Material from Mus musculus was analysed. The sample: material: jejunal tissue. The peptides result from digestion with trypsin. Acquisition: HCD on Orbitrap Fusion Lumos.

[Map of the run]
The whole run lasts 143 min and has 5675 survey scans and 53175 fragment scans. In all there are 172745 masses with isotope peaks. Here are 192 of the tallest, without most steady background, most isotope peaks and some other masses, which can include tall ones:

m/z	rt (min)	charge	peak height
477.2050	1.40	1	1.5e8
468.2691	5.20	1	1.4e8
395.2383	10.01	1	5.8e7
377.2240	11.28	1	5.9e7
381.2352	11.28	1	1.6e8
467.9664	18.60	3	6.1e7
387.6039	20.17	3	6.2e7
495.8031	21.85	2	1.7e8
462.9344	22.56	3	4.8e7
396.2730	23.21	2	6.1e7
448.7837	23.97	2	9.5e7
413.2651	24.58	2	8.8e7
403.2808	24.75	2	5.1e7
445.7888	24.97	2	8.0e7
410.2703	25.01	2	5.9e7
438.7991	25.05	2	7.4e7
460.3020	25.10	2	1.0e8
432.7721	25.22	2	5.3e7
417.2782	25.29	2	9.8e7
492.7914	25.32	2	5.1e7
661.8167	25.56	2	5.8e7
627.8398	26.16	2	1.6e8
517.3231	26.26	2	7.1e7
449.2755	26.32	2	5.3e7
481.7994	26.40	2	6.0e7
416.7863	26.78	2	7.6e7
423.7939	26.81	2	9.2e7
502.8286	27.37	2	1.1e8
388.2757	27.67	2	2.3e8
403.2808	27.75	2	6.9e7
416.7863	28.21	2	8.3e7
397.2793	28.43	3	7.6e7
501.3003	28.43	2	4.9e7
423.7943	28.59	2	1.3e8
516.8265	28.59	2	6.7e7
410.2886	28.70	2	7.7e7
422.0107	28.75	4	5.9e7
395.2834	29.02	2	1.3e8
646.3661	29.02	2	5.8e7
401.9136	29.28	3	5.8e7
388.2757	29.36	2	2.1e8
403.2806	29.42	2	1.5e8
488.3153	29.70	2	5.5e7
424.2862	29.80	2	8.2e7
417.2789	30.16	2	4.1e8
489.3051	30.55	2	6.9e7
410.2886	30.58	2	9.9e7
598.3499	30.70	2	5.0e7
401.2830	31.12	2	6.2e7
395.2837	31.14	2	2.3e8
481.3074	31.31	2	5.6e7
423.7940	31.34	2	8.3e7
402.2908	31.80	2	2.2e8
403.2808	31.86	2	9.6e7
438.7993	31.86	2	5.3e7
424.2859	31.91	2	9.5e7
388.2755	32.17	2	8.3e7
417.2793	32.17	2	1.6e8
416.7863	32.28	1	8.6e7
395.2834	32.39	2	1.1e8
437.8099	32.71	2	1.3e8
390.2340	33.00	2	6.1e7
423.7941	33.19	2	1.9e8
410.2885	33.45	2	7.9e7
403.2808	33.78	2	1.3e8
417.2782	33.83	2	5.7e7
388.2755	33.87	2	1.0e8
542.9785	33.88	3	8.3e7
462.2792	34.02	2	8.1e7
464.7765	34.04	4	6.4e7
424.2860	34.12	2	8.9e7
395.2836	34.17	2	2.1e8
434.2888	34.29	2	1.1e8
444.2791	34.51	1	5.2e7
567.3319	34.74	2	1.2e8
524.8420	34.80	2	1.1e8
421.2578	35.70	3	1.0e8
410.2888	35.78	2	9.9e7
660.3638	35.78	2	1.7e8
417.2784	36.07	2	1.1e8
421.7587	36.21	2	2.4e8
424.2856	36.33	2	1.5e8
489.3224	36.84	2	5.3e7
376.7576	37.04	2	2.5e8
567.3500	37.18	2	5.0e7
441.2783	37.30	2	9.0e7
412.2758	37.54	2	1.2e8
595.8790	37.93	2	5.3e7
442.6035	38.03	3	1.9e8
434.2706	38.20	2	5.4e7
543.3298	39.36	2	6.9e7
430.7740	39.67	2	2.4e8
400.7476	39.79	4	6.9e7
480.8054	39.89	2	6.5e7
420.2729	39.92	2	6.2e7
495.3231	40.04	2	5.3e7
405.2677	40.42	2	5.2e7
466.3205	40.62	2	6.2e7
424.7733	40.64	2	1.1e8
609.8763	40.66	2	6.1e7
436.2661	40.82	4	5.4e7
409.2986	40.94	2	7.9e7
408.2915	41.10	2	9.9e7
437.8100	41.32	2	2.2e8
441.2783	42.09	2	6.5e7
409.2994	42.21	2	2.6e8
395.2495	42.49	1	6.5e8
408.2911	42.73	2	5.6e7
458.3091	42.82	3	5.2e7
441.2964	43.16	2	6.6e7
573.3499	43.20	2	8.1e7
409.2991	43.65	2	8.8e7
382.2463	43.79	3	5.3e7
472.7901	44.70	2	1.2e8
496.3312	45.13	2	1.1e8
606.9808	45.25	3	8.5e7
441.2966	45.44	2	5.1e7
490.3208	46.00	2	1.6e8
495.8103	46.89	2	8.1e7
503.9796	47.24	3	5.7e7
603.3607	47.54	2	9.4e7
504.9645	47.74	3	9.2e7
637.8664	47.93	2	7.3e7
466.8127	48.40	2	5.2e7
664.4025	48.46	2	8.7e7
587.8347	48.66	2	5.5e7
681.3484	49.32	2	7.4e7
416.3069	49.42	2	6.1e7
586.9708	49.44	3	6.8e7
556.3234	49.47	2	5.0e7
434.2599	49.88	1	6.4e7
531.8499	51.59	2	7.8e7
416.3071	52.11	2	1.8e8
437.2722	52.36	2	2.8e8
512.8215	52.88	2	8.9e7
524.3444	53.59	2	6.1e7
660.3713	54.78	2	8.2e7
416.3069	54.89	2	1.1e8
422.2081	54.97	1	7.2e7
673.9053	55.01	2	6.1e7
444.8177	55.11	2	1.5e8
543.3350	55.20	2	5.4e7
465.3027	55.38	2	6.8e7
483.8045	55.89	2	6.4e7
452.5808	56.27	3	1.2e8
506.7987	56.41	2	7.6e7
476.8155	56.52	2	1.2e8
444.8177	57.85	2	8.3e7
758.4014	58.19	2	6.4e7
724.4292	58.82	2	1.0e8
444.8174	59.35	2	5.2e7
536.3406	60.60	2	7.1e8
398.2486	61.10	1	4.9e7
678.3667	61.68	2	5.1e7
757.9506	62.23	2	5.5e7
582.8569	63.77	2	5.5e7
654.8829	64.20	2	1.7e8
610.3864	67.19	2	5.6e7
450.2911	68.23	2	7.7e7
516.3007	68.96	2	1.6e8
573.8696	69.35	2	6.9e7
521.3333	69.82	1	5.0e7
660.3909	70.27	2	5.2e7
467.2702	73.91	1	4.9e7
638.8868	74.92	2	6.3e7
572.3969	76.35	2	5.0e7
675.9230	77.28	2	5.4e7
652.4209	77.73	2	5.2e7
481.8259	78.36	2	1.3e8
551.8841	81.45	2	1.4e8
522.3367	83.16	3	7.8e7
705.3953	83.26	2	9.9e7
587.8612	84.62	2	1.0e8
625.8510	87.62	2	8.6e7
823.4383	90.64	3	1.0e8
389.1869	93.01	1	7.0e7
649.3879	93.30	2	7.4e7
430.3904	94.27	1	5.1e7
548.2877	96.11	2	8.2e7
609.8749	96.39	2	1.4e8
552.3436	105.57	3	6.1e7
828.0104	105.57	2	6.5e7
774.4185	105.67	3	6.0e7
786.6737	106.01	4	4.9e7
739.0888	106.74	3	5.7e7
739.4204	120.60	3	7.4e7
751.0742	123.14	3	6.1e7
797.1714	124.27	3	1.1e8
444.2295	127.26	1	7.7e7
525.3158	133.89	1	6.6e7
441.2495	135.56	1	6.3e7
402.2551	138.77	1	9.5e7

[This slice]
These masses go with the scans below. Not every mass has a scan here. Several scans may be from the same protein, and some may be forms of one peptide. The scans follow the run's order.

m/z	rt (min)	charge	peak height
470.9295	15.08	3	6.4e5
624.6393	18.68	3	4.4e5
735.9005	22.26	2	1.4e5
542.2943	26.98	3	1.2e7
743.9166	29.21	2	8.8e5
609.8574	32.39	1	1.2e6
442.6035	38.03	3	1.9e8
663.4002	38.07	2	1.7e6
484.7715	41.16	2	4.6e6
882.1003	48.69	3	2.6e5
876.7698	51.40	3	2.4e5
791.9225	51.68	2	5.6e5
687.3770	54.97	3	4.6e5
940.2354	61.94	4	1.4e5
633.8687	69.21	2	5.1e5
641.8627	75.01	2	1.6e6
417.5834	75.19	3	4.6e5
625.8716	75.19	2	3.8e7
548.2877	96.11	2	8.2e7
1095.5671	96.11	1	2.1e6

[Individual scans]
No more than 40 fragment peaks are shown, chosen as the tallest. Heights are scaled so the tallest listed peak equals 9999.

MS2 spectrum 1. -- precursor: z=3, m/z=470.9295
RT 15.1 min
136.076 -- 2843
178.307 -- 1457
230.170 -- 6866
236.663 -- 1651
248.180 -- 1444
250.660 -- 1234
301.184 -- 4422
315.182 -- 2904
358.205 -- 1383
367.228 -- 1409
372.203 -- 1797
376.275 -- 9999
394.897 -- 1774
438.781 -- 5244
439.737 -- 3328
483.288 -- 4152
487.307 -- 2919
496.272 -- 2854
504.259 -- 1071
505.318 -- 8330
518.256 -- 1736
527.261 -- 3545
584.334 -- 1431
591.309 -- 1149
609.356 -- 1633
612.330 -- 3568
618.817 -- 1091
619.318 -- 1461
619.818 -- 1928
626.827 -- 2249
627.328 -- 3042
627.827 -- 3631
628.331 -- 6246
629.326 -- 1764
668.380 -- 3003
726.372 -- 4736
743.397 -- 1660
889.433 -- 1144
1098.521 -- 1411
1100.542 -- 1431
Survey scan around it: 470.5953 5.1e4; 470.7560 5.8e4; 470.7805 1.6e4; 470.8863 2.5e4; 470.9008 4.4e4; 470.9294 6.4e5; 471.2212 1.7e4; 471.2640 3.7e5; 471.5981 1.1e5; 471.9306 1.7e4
Candidates, best first:
1. (+229.16)-RNENYEK(+229.16) 0.99
Protein: Fatty acid-binding protein, intestinal (Fabp2, P55050)
Peaks accounted for: 136.076 (Y immonium) | 230.170 (cleaved tag) | 250.660 (b2²⁺) | 315.182 (b3²⁺) | 372.203 (b4²⁺) | 376.275 (y1) | 483.288 (b2-NH3) | 487.307 (y2-H2O) | 505.318 (y2) | 518.256 (b6²⁺) | 612.330 (b3-NH3) | 668.380 (y3) | 726.372 (b4-NH3) | 743.397 (b4) | 889.433 (b5-NH3)

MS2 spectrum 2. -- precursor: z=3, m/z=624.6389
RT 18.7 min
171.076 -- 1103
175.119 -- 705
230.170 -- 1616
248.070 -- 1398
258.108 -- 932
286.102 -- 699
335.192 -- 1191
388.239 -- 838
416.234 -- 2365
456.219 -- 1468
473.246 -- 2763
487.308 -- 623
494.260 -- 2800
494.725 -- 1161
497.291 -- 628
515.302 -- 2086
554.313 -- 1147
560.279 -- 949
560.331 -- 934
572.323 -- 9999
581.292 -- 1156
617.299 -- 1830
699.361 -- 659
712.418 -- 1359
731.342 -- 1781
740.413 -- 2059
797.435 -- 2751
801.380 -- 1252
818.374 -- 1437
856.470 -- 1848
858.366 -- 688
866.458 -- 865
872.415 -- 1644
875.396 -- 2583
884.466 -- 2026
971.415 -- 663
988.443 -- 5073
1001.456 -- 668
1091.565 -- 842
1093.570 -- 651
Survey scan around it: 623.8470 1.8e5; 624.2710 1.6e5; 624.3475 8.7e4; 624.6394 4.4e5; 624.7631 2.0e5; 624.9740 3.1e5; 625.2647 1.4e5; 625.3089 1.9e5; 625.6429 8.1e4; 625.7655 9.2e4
Candidates, best first:
1. (+229.16)-GEVGPAGSP(+15.99)GSNGSP(+15.99)GQR 0.75
Protein: Collagen alpha-1(III) chain (Col3a1, P08121), if the peptide is right
Peaks accounted for: 171.076 (int(P(+15.99)G)) | 175.119 (y1) | 230.170 (cleaved tag) | 258.108 (int(GSP(+15.99))) | 388.239 (a2) | 416.234 (b2) | 456.219 (y4-NH3) | 473.246 (y4) | 487.308 (a3) | 494.725 (y10²⁺) | 497.291 (b3-H2O) | 515.302 (b3) | 554.313 (b4-H2O) | 560.279 (y5) | 572.323 (b4) | 617.299 (y6) | 712.418 (a6) | 731.342 (y7) | 740.413 (b6) | 797.435 (b7) | 818.374 (y8) | 856.470 (a8) | 858.366 (y9-NH3) | 866.458 (b8-H2O) | 875.396 (y9) | 884.466 (b8) | 971.415 (y10-NH3) | 988.443 (y10)

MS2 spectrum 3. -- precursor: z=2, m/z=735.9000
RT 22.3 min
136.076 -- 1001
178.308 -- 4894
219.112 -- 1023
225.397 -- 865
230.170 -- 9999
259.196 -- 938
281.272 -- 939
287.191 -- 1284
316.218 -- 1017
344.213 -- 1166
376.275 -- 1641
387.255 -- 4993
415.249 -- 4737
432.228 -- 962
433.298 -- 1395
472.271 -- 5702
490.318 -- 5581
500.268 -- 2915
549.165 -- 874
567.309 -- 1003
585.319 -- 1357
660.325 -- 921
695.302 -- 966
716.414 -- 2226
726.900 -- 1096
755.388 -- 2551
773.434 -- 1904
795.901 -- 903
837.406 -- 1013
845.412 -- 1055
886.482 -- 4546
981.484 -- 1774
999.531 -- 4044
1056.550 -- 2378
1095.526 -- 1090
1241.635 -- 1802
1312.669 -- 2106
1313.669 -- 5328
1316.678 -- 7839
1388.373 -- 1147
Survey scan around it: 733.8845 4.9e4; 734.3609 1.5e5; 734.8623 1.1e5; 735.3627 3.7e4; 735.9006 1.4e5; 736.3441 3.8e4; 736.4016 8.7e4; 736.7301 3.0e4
Candidates, best first:
1. (+229.16)-GGAGP(+15.99)P(+15.99)GPEGGK(+229.16) 0.90
Protein: Collagen alpha-1(III) chain (Col3a1, P08121)
Peaks accounted for: 230.170 (cleaved tag) | 259.196 (a1) | 287.191 (b1) | 316.218 (a2) | 344.213 (b2) | 376.275 (y1) | 387.255 (a3) | 415.249 (b3) | 433.298 (y2) | 472.271 (b4) | 490.318 (y3) | 500.268 (y8²⁺) | 567.309 (b5-H2O) | 585.319 (b5) | 716.414 (y5) | 726.900 (p-H2O²⁺) | 755.388 (b7) | 773.434 (y6) | 886.482 (y7) | 981.484 (b9) | 999.531 (y8) | 1056.550 (y9) | 1095.526 (b11)

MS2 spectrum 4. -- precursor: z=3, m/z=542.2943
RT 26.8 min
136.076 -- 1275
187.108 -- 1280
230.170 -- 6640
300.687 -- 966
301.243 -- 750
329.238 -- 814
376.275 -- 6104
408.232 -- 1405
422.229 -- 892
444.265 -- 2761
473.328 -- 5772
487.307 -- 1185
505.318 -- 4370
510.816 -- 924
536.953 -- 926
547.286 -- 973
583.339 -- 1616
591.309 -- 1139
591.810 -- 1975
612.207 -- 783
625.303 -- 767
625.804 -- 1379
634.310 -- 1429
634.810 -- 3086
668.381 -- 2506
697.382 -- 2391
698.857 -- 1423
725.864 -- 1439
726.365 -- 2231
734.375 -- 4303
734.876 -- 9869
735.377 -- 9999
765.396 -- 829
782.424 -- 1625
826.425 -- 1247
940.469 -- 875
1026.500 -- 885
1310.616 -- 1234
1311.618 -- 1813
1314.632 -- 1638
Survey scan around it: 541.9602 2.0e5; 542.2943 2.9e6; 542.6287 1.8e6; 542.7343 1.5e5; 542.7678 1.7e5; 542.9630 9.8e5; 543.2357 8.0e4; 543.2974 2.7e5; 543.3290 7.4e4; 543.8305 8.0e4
Against scan 1, the neutral mass is about 214.09 Da heavier. Recurring here: that scan's y1, y2 and y3. Moved by the same mass, divided by the ion's charge: scan 1's b3²⁺ to 422.229 (b5²⁺ here), b6²⁺ to 625.303 (b8²⁺ here).
Candidates, best first:
1. (+229.16)-VDRNENYEK(+229.16) 0.99
Protein: Fatty acid-binding protein, intestinal (Fabp2, P55050)
Peaks accounted for: 136.076 (Y immonium) | 230.170 (cleaved tag) | 300.687 (b3²⁺) | 301.243 (a1) | 329.238 (b1) | 376.275 (y1) | 422.229 (b5²⁺) | 444.265 (b2) | 487.307 (y2-H2O) | 505.318 (y2) | 583.339 (b3-NH3) | 591.309 (y7²⁺) | 625.303 (b8²⁺) | 668.381 (y3) | 697.382 (b4-NH3) | 765.396 (y4-NH3) | 782.424 (y4) | 826.425 (b5-NH3) | 940.469 (b6-NH3)

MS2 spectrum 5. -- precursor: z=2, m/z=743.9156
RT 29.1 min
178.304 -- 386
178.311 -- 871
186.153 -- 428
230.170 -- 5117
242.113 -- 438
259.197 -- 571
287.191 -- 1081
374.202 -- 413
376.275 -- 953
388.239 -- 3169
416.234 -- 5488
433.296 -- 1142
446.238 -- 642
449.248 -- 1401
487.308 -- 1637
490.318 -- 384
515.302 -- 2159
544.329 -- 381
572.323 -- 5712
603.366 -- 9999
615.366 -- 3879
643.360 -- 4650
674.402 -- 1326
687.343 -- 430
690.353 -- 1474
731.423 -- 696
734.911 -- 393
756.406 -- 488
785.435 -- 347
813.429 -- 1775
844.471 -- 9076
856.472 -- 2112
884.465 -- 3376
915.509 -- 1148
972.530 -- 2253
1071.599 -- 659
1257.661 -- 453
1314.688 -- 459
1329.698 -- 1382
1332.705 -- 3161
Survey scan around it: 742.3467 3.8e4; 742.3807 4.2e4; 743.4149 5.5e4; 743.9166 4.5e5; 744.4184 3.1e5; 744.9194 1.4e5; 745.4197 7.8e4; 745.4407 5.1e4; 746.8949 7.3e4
Candidates, best first:
1. (+229.16)-GEVGAP(+15.99)GAP(+15.99)GGK(+229.16) 0.90
Protein: Collagen alpha-1(III) chain (Col3a1, P08121)
Peaks accounted for: 230.170 (cleaved tag) | 242.113 (int(GAP(+15.99))) | 259.197 (a1) | 287.191 (b1) | 376.275 (y1) | 388.239 (a2) | 416.234 (b2) | 433.296 (y2) | 487.308 (a3) | 490.318 (y3) | 515.302 (b3) | 544.329 (a4) | 572.323 (b4) | 603.366 (y4) | 615.366 (a5) | 643.360 (b5) | 674.402 (y5) | 731.423 (y6) | 734.911 (p-H2O²⁺) | 756.406 (b6) | 785.435 (a7) | 813.429 (b7) | 844.471 (y7) | 856.472 (a8) | 884.465 (b8) | 915.509 (y8) | 972.530 (y9) | 1071.599 (y10)

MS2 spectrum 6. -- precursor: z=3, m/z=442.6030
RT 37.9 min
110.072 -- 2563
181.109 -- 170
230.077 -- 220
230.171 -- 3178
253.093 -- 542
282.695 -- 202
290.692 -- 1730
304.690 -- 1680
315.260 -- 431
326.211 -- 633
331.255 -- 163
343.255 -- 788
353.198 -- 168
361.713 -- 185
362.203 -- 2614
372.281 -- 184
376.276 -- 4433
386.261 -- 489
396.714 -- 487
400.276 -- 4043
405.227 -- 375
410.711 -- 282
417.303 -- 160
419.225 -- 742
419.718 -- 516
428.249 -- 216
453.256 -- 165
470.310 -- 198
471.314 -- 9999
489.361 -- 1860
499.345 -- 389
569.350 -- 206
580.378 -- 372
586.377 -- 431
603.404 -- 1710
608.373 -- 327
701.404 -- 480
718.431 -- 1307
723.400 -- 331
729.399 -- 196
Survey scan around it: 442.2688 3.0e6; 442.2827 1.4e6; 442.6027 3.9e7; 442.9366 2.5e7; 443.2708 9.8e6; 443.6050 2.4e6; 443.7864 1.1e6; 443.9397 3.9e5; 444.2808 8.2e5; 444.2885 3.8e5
Candidates, best first:
1. (+229.16)-LGAHDNLK(+229.16) 0.99
Protein: Fatty acid-binding protein, intestinal (Fabp2, P55050)
Peaks accounted for: 110.072 (H immonium) | 230.077 (int(DN)) | 230.171 (cleaved tag) | 253.093 (int(HD)) | 304.690 (b4²⁺) | 315.260 (a1) | 343.255 (b1) | 353.198 (b5-H2O²⁺) | 362.203 (b5²⁺) | 372.281 (a2) | 376.276 (y1) | 400.276 (b2) | 410.711 (b6-NH3²⁺) | 419.225 (b6²⁺) | 428.249 (y5²⁺) | 471.314 (b3) | 489.361 (y2) | 580.378 (a4) | 586.377 (y3-NH3) | 603.404 (y3) | 608.373 (b4) | 701.404 (y4-NH3) | 718.431 (y4) | 723.400 (b5)

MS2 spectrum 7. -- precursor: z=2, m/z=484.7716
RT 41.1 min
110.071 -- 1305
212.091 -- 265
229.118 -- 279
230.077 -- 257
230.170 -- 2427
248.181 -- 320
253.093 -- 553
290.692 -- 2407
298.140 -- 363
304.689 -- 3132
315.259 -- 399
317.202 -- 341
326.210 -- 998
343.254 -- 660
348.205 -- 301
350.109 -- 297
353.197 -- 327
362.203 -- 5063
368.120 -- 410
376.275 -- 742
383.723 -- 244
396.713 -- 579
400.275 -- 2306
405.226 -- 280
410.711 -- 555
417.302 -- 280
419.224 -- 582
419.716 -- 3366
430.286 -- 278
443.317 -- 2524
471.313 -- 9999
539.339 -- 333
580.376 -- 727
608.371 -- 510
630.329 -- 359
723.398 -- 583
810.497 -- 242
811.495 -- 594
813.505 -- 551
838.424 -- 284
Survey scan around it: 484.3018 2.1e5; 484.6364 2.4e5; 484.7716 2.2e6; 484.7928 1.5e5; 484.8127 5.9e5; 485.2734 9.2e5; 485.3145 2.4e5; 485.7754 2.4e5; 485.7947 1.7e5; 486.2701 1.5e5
Compared with scan 6, this peptide measures about 357.26 Da lighter. The peaks in common include scan 6's b1, b2, b3, b4, b4²⁺, b5, b5²⁺ and b6²⁺.
Candidates, best first:
1. (+229.16)-LGAHDNL 0.95
Protein: Fatty acid-binding protein, intestinal (Fabp2, P55050)
Peaks accounted for: 110.071 (H immonium) | 229.118 (y2-NH3) | 230.077 (int(DN)) | 230.170 (cleaved tag) | 253.093 (int(HD)) | 304.689 (b4²⁺) | 315.259 (a1) | 343.254 (b1) | 353.197 (b5-H2O²⁺) | 362.203 (b5²⁺) | 400.275 (b2) | 410.711 (b6-NH3²⁺) | 419.224 (b6²⁺) | 443.317 (a3) | 471.313 (b3) | 580.376 (a4) | 608.371 (b4) | 723.398 (b5)

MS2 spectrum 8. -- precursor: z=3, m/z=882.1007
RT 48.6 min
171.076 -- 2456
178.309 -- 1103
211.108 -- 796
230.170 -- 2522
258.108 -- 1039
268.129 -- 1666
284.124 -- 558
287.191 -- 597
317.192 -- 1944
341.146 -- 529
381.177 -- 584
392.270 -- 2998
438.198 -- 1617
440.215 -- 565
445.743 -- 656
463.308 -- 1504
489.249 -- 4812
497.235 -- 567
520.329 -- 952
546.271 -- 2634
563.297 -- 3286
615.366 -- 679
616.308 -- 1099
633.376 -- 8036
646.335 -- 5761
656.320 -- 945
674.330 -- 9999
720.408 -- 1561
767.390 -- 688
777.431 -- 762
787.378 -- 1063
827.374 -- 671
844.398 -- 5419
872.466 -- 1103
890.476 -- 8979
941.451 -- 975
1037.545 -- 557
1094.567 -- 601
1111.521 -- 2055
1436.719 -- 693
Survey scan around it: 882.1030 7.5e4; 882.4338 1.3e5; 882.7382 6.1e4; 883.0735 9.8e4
Candidates, best first: unknown

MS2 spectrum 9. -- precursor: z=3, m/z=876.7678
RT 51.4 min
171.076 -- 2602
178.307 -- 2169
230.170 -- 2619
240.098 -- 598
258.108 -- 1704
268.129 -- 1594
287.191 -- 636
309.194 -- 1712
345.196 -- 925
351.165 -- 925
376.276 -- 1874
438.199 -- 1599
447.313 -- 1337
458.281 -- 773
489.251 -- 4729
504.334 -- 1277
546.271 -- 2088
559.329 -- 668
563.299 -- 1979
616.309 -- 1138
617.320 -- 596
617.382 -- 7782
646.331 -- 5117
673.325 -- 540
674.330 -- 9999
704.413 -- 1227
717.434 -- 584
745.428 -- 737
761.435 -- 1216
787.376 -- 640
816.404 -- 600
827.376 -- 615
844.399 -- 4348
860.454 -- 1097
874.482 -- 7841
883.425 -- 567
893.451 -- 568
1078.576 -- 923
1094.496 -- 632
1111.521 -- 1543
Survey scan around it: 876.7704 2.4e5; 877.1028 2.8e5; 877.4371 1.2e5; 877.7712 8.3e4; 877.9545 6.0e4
Candidates, best first:
1. (+229.16)-GSDGQP(+15.99)GPP(+15.99)GPP(+15.99)GTAGFP(+15.99)GSP(+15.99)GAK(+229.16) 0.65
Protein: Collagen alpha-1(III) chain (Col3a1, P08121), if the peptide is right
Peaks accounted for: 171.076 (int(P(+15.99)G)) | 230.170 (cleaved tag) | 240.098 (int(P(+15.99)GS-H2O)) | 258.108 (int(P(+15.99)GS)) | 268.129 (int(P(+15.99)GP)) | 287.191 (b1) | 309.194 (y4²⁺) | 376.276 (y1) | 438.199 (int(P(+15.99)GPP(+15.99)G)) | 447.313 (y2) | 489.251 (b3) | 504.334 (y3) | 546.271 (b4) | 617.320 (y11-NH3²⁺) | 617.382 (y4) | 646.331 (a5) | 674.330 (b5) | 704.413 (y5) | 761.435 (y6) | 787.376 (b6) | 816.404 (a7) | 827.376 (b7-NH3) | 844.399 (b7) | 874.482 (y7) | 1078.576 (y9) | 1094.496 (b10-NH3) | 1111.521 (b10)

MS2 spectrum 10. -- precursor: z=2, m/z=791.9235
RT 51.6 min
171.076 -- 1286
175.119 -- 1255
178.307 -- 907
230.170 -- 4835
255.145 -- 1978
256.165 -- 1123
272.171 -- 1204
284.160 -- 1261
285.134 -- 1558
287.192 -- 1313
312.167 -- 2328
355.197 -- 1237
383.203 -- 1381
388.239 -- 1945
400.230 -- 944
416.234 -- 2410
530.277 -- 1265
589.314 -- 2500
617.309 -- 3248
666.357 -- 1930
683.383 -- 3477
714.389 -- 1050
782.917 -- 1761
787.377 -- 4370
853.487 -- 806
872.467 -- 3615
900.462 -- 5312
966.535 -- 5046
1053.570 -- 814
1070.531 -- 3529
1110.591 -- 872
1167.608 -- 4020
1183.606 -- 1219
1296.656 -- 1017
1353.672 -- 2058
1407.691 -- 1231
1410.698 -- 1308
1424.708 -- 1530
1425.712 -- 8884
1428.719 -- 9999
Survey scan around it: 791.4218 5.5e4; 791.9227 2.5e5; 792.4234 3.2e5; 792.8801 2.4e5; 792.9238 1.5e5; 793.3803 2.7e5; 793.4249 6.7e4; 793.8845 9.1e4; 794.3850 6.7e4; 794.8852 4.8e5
Candidates, best first:
1. (+229.16)-GEGGSP(+15.99)GLP(+15.99)GIAGPR 0.75
Protein: Collagen alpha-1(III) chain (Col3a1, P08121), if the peptide is right
Peaks accounted for: 171.076 (int(P(+15.99)G)) | 175.119 (y1) | 230.170 (cleaved tag) | 255.145 (y2-NH3) | 272.171 (y2) | 284.160 (int(P(+15.99)GL)) | 287.192 (b1) | 312.167 (y3-NH3) | 355.197 (int(P(+15.99)GIA)) | 383.203 (y4-NH3) | 388.239 (a2) | 400.230 (y4) | 416.234 (b2) | 530.277 (b4) | 589.314 (a5) | 617.309 (b5) | 666.357 (y7-NH3) | 683.383 (y7) | 782.917 (p-H2O²⁺) | 787.377 (b7) | 853.487 (y9) | 872.467 (a8) | 900.462 (b8) | 966.535 (y10) | 1053.570 (y11) | 1070.531 (b10) | 1110.591 (y12) | 1167.608 (y13) | 1183.606 (b11) | 1296.656 (y14)

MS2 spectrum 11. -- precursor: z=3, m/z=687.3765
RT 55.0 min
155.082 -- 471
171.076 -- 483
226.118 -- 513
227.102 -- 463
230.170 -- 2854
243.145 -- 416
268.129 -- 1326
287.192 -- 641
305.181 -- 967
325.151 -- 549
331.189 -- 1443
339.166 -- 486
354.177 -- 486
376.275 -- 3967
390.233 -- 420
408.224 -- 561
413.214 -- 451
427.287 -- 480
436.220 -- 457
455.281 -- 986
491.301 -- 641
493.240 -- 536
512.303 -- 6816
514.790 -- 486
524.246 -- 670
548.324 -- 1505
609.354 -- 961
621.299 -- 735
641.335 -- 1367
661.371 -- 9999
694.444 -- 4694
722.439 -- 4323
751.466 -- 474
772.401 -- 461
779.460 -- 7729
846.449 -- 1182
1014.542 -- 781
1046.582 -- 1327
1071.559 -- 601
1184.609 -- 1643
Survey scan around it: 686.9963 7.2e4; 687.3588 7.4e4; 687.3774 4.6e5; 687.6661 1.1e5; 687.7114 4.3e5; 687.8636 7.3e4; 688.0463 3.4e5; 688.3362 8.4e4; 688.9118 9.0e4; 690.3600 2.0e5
Candidates, best first:
1. (+229.16)-GPAGPIGPP(+15.99)GPAGQP(+15.99)GDK(+229.16) 0.90
Protein: Collagen alpha-1(III) chain (Col3a1, P08121)
Peaks accounted for: 155.082 (int(GP)) | 171.076 (int(P(+15.99)G)) | 226.118 (int(PAG)) | 230.170 (cleaved tag) | 268.129 (int(GPP(+15.99))) | 287.192 (b1) | 325.151 (int(GPP(+15.99)G)) | 331.189 (y4²⁺) | 339.166 (int(P(+15.99)GPA)) | 354.177 (int(PAGQ)) | 376.275 (y1) | 427.287 (a3) | 436.220 (int(PP(+15.99)GPA)) | 455.281 (b3) | 491.301 (y2) | 493.240 (int(PP(+15.99)GPAG)) | 512.303 (b4) | 524.246 (int(P(+15.99)GPAGQ)) | 548.324 (y3) | 609.354 (b5) | 641.335 (y11²⁺) | 661.371 (y4) | 694.444 (a6) | 722.439 (b6) | 751.466 (a7) | 772.401 (y5-NH3) | 779.460 (b7) | 846.449 (y6) | 1014.542 (y8) | 1046.582 (b10) | 1071.559 (y9) | 1184.609 (y10)

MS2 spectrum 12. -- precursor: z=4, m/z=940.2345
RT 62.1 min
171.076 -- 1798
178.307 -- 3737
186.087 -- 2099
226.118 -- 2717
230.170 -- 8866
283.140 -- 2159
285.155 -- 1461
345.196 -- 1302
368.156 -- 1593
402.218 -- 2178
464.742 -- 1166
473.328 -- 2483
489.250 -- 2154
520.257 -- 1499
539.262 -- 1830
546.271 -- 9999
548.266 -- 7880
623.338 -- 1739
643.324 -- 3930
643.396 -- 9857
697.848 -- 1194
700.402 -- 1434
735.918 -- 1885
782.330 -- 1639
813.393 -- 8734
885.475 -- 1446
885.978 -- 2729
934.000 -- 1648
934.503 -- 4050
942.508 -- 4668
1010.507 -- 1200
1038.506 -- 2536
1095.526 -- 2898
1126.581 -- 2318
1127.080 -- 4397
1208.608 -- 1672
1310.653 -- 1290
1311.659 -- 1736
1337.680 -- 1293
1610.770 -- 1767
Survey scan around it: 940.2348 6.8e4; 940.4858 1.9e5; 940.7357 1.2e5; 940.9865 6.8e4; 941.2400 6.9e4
Candidates, best first:
1. (+229.16)-GDSGPP(+15.99)GPQGLQGIP(+15.99)GTGGPP(+15.99)GENGK(+229.16)P(+15.99)GEP(+15.99)GPK(+229.16) 0.40
Protein: Collagen alpha-1(III) chain (Col3a1, P08121), if the peptide is right
Peaks accounted for: 171.076 (int(P(+15.99)G)) | 186.087 (int(QG)) | 226.118 (int(PQ)) | 230.170 (cleaved tag) | 283.140 (int(GPQ)) | 402.218 (b2) | 473.328 (y2) | 489.250 (b3) | 546.271 (b4) | 643.324 (b5) | 643.396 (y4) | 735.918 (y10²⁺) | 813.393 (b7) | 885.475 (y13²⁺) | 885.978 (y13²⁺ M+1) | 934.000 (y14²⁺) | 942.508 (y7) | 1010.507 (a9) | 1038.506 (b9) | 1095.526 (b10) | 1126.581 (y19²⁺) | 1127.080 (y19²⁺ M+1) | 1208.608 (b11)

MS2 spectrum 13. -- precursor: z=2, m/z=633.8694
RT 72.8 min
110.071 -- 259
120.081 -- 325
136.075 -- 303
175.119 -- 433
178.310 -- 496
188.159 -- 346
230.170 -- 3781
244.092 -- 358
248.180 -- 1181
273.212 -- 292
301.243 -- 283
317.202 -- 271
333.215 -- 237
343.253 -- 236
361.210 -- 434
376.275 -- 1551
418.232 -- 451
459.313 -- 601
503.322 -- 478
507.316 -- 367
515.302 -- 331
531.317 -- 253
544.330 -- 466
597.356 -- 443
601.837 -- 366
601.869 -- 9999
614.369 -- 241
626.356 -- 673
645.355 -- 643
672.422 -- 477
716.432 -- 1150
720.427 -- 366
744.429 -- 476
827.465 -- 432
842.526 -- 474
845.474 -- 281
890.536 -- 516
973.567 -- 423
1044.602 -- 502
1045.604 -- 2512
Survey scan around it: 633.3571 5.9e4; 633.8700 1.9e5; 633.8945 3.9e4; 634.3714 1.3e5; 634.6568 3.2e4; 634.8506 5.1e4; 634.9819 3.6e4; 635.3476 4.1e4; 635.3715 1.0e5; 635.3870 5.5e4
Candidates, best first:
1. (+229.16)-MGINVM(+15.99)K(+229.16) 0.90
Protein: Fatty acid-binding protein, intestinal (Fabp2, P55050)
Peaks accounted for: 230.170 (cleaved tag) | 333.215 (a1) | 361.210 (b1) | 376.275 (y1) | 418.232 (b2) | 459.313 (y2-CH4SO) | 503.322 (a3) | 531.317 (b3) | 601.869 (p-CH4SO²⁺) | 645.355 (b4) | 672.422 (y4-CH4SO) | 716.432 (a5) | 744.429 (b5) | 827.465 (b6-CH4SO) | 842.526 (y6-CH4SO)

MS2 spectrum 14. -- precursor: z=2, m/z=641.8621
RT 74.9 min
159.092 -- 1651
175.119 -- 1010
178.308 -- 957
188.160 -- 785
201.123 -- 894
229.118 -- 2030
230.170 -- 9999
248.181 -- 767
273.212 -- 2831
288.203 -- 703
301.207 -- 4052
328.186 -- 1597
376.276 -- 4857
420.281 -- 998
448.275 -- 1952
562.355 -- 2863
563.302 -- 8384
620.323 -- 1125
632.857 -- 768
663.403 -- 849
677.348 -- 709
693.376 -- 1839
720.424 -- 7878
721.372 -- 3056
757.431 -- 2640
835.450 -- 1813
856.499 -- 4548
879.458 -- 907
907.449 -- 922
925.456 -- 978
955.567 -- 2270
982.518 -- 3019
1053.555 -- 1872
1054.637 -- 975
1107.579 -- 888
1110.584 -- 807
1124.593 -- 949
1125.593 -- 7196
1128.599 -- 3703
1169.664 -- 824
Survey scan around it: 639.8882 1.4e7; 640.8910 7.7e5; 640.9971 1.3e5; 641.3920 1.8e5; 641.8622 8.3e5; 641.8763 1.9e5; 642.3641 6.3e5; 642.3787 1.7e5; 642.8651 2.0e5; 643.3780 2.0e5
Candidates, best first:
1. (+229.16)-AFDGTWK(+229.16) 0.99
Protein: Fatty acid-binding protein, intestinal (Fabp2, P55050)
Peaks accounted for: 159.092 (W immonium) | 230.170 (cleaved tag) | 273.212 (a1) | 301.207 (b1) | 376.276 (y1) | 420.281 (a2) | 448.275 (b2) | 562.355 (y2) | 563.302 (b3) | 620.323 (b4) | 632.857 (p-H2O²⁺) | 663.403 (y3) | 693.376 (a5) | 720.424 (y4) | 721.372 (b5) | 835.450 (y5) | 879.458 (a6) | 907.449 (b6) | 982.518 (y6)

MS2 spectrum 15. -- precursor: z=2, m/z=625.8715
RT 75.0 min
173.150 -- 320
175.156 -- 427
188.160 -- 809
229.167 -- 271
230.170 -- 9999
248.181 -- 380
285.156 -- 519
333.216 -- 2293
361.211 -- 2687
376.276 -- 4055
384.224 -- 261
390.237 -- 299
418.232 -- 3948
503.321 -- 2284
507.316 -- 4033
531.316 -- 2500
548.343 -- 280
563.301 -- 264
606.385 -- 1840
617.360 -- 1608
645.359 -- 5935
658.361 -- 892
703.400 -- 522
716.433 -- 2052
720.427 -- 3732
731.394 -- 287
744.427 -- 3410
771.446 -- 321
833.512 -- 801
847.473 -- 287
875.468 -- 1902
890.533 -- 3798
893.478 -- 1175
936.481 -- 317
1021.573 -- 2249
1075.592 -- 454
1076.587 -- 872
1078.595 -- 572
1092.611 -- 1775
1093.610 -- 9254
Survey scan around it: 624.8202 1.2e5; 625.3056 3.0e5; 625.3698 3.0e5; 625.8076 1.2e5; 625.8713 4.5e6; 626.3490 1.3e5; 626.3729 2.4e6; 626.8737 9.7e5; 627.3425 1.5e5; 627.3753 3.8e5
Compared with scan 13, this peptide measures about 16.00 Da lighter. Recurring here: that scan's b1, b2, b3, b4, b5 and y1.
Candidates, best first:
1. (+229.16)-MGINVMK(+229.16) 0.99
Protein: Fatty acid-binding protein, intestinal (Fabp2, P55050)
Peaks accounted for: 230.170 (cleaved tag) | 285.156 (int(GIN)) | 333.216 (a1) | 361.211 (b1) | 376.276 (y1) | 384.224 (int(GINV)) | 390.237 (a2) | 418.232 (b2) | 503.321 (a3) | 507.316 (y2) | 531.316 (b3) | 606.385 (y3) | 617.360 (p-NH3²⁺) | 645.359 (b4) | 703.400 (y4-NH3) | 716.433 (a5) | 720.427 (y4) | 744.427 (b5) | 833.512 (y5) | 847.473 (a6) | 875.468 (b6) | 890.533 (y6)

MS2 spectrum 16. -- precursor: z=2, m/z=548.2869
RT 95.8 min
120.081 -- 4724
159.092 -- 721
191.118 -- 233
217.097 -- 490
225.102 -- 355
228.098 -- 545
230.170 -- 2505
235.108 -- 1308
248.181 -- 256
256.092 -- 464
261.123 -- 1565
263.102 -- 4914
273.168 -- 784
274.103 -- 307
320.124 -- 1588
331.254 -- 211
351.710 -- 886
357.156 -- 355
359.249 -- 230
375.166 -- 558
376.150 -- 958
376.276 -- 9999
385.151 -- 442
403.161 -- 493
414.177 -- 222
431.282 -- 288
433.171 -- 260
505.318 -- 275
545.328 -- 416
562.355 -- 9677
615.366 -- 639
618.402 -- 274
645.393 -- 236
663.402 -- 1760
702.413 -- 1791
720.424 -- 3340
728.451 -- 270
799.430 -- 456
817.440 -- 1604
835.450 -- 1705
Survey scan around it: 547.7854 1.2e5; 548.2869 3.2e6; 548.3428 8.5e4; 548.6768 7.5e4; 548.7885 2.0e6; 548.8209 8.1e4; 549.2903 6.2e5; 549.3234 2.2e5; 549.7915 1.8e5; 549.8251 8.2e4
Against scan 14, the neutral mass is about 187.15 Da lighter. Recurring here: that scan's y1, y2, y3, y4 and y5. Shifted by that mass: scan 14's b2 to 261.123, b3 to 376.150, b4 to 433.171.
Candidates, best first:
1. (+42.01)-AFDGTWK(+229.16) 0.99
Protein: Fatty acid-binding protein, intestinal (Fabp2, P55050)
Peaks accounted for: 120.081 (F immonium) | 159.092 (W immonium) | 230.170 (cleaved tag) | 235.108 (int(FD-CO)) | 256.092 (int(DGT-H2O)) | 261.123 (b2) | 263.102 (int(FD)) | 274.103 (int(DGT)) | 320.124 (int(FDG)) | 351.710 (y4-H2O²⁺) | 359.249 (y1-NH3) | 376.150 (b3) | 376.276 (y1) | 433.171 (b4) | 545.328 (y2-NH3) | 562.355 (y2) | 645.393 (y3-H2O) | 663.402 (y3) | 702.413 (y4-H2O) | 720.424 (y4) | 817.440 (y5-H2O) | 835.450 (y5)

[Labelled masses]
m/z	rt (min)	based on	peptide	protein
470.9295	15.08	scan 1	(+229.16)-RNENYEK(+229.16)	Fabp2
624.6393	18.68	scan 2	(+229.16)-GEVGPAGSP(+15.99)GSNGSP(+15.99)GQR (uncertain)	Col3a1, if the peptide is right
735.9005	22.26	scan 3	(+229.16)-GGAGP(+15.99)P(+15.99)GPEGGK(+229.16)	Col3a1
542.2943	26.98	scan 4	(+229.16)-VDRNENYEK(+229.16)	Fabp2
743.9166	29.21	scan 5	(+229.16)-GEVGAP(+15.99)GAP(+15.99)GGK(+229.16)	Col3a1
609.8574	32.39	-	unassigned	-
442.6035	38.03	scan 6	(+229.16)-LGAHDNLK(+229.16)	Fabp2
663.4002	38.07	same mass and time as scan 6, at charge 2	(+229.16)-LGAHDNLK(+229.16)	Fabp2
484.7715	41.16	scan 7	(+229.16)-LGAHDNL	Fabp2
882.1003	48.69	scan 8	unassigned	-
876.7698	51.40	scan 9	(+229.16)-GSDGQP(+15.99)GPP(+15.99)GPP(+15.99)GTAGFP(+15.99)GSP(+15.99)GAK(+229.16) (uncertain)	Col3a1, if the peptide is right
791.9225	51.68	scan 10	(+229.16)-GEGGSP(+15.99)GLP(+15.99)GIAGPR (uncertain)	Col3a1, if the peptide is right
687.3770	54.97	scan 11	(+229.16)-GPAGPIGPP(+15.99)GPAGQP(+15.99)GDK(+229.16)	Col3a1
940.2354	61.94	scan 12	(+229.16)-GDSGPP(+15.99)GPQGLQGIP(+15.99)GTGGPP(+15.99)GENGK(+229.16)P(+15.99)GEP(+15.99)GPK(+229.16) (only a guess)	Col3a1, if the peptide is right
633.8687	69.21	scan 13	(+229.16)-MGINVM(+15.99)K(+229.16)	Fabp2
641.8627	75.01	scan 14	(+229.16)-AFDGTWK(+229.16)	Fabp2
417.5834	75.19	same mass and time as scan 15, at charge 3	(+229.16)-MGINVMK(+229.16)	Fabp2
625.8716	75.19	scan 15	(+229.16)-MGINVMK(+229.16)	Fabp2
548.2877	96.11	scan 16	(+42.01)-AFDGTWK(+229.16)	Fabp2
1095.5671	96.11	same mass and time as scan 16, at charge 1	(+42.01)-AFDGTWK(+229.16)	Fabp2

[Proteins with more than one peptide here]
- Scans 1, 4, 6, 7, 13, 14, 15 and 16: 6 peptides of Fatty acid-binding protein, intestinal (Fabp2, P55050). These scans cover residues 2-17, 22-28 and 31-38 of its 132 residues.
- Scans 3, 5 and 11: 3 peptides of Collagen alpha-1(III) chain (Col3a1, P08121). These scans cover residues 662-673, 695-706 and 761-778 of its 1464 residues. Scans 2, 9, 10 and 12 may belong here too.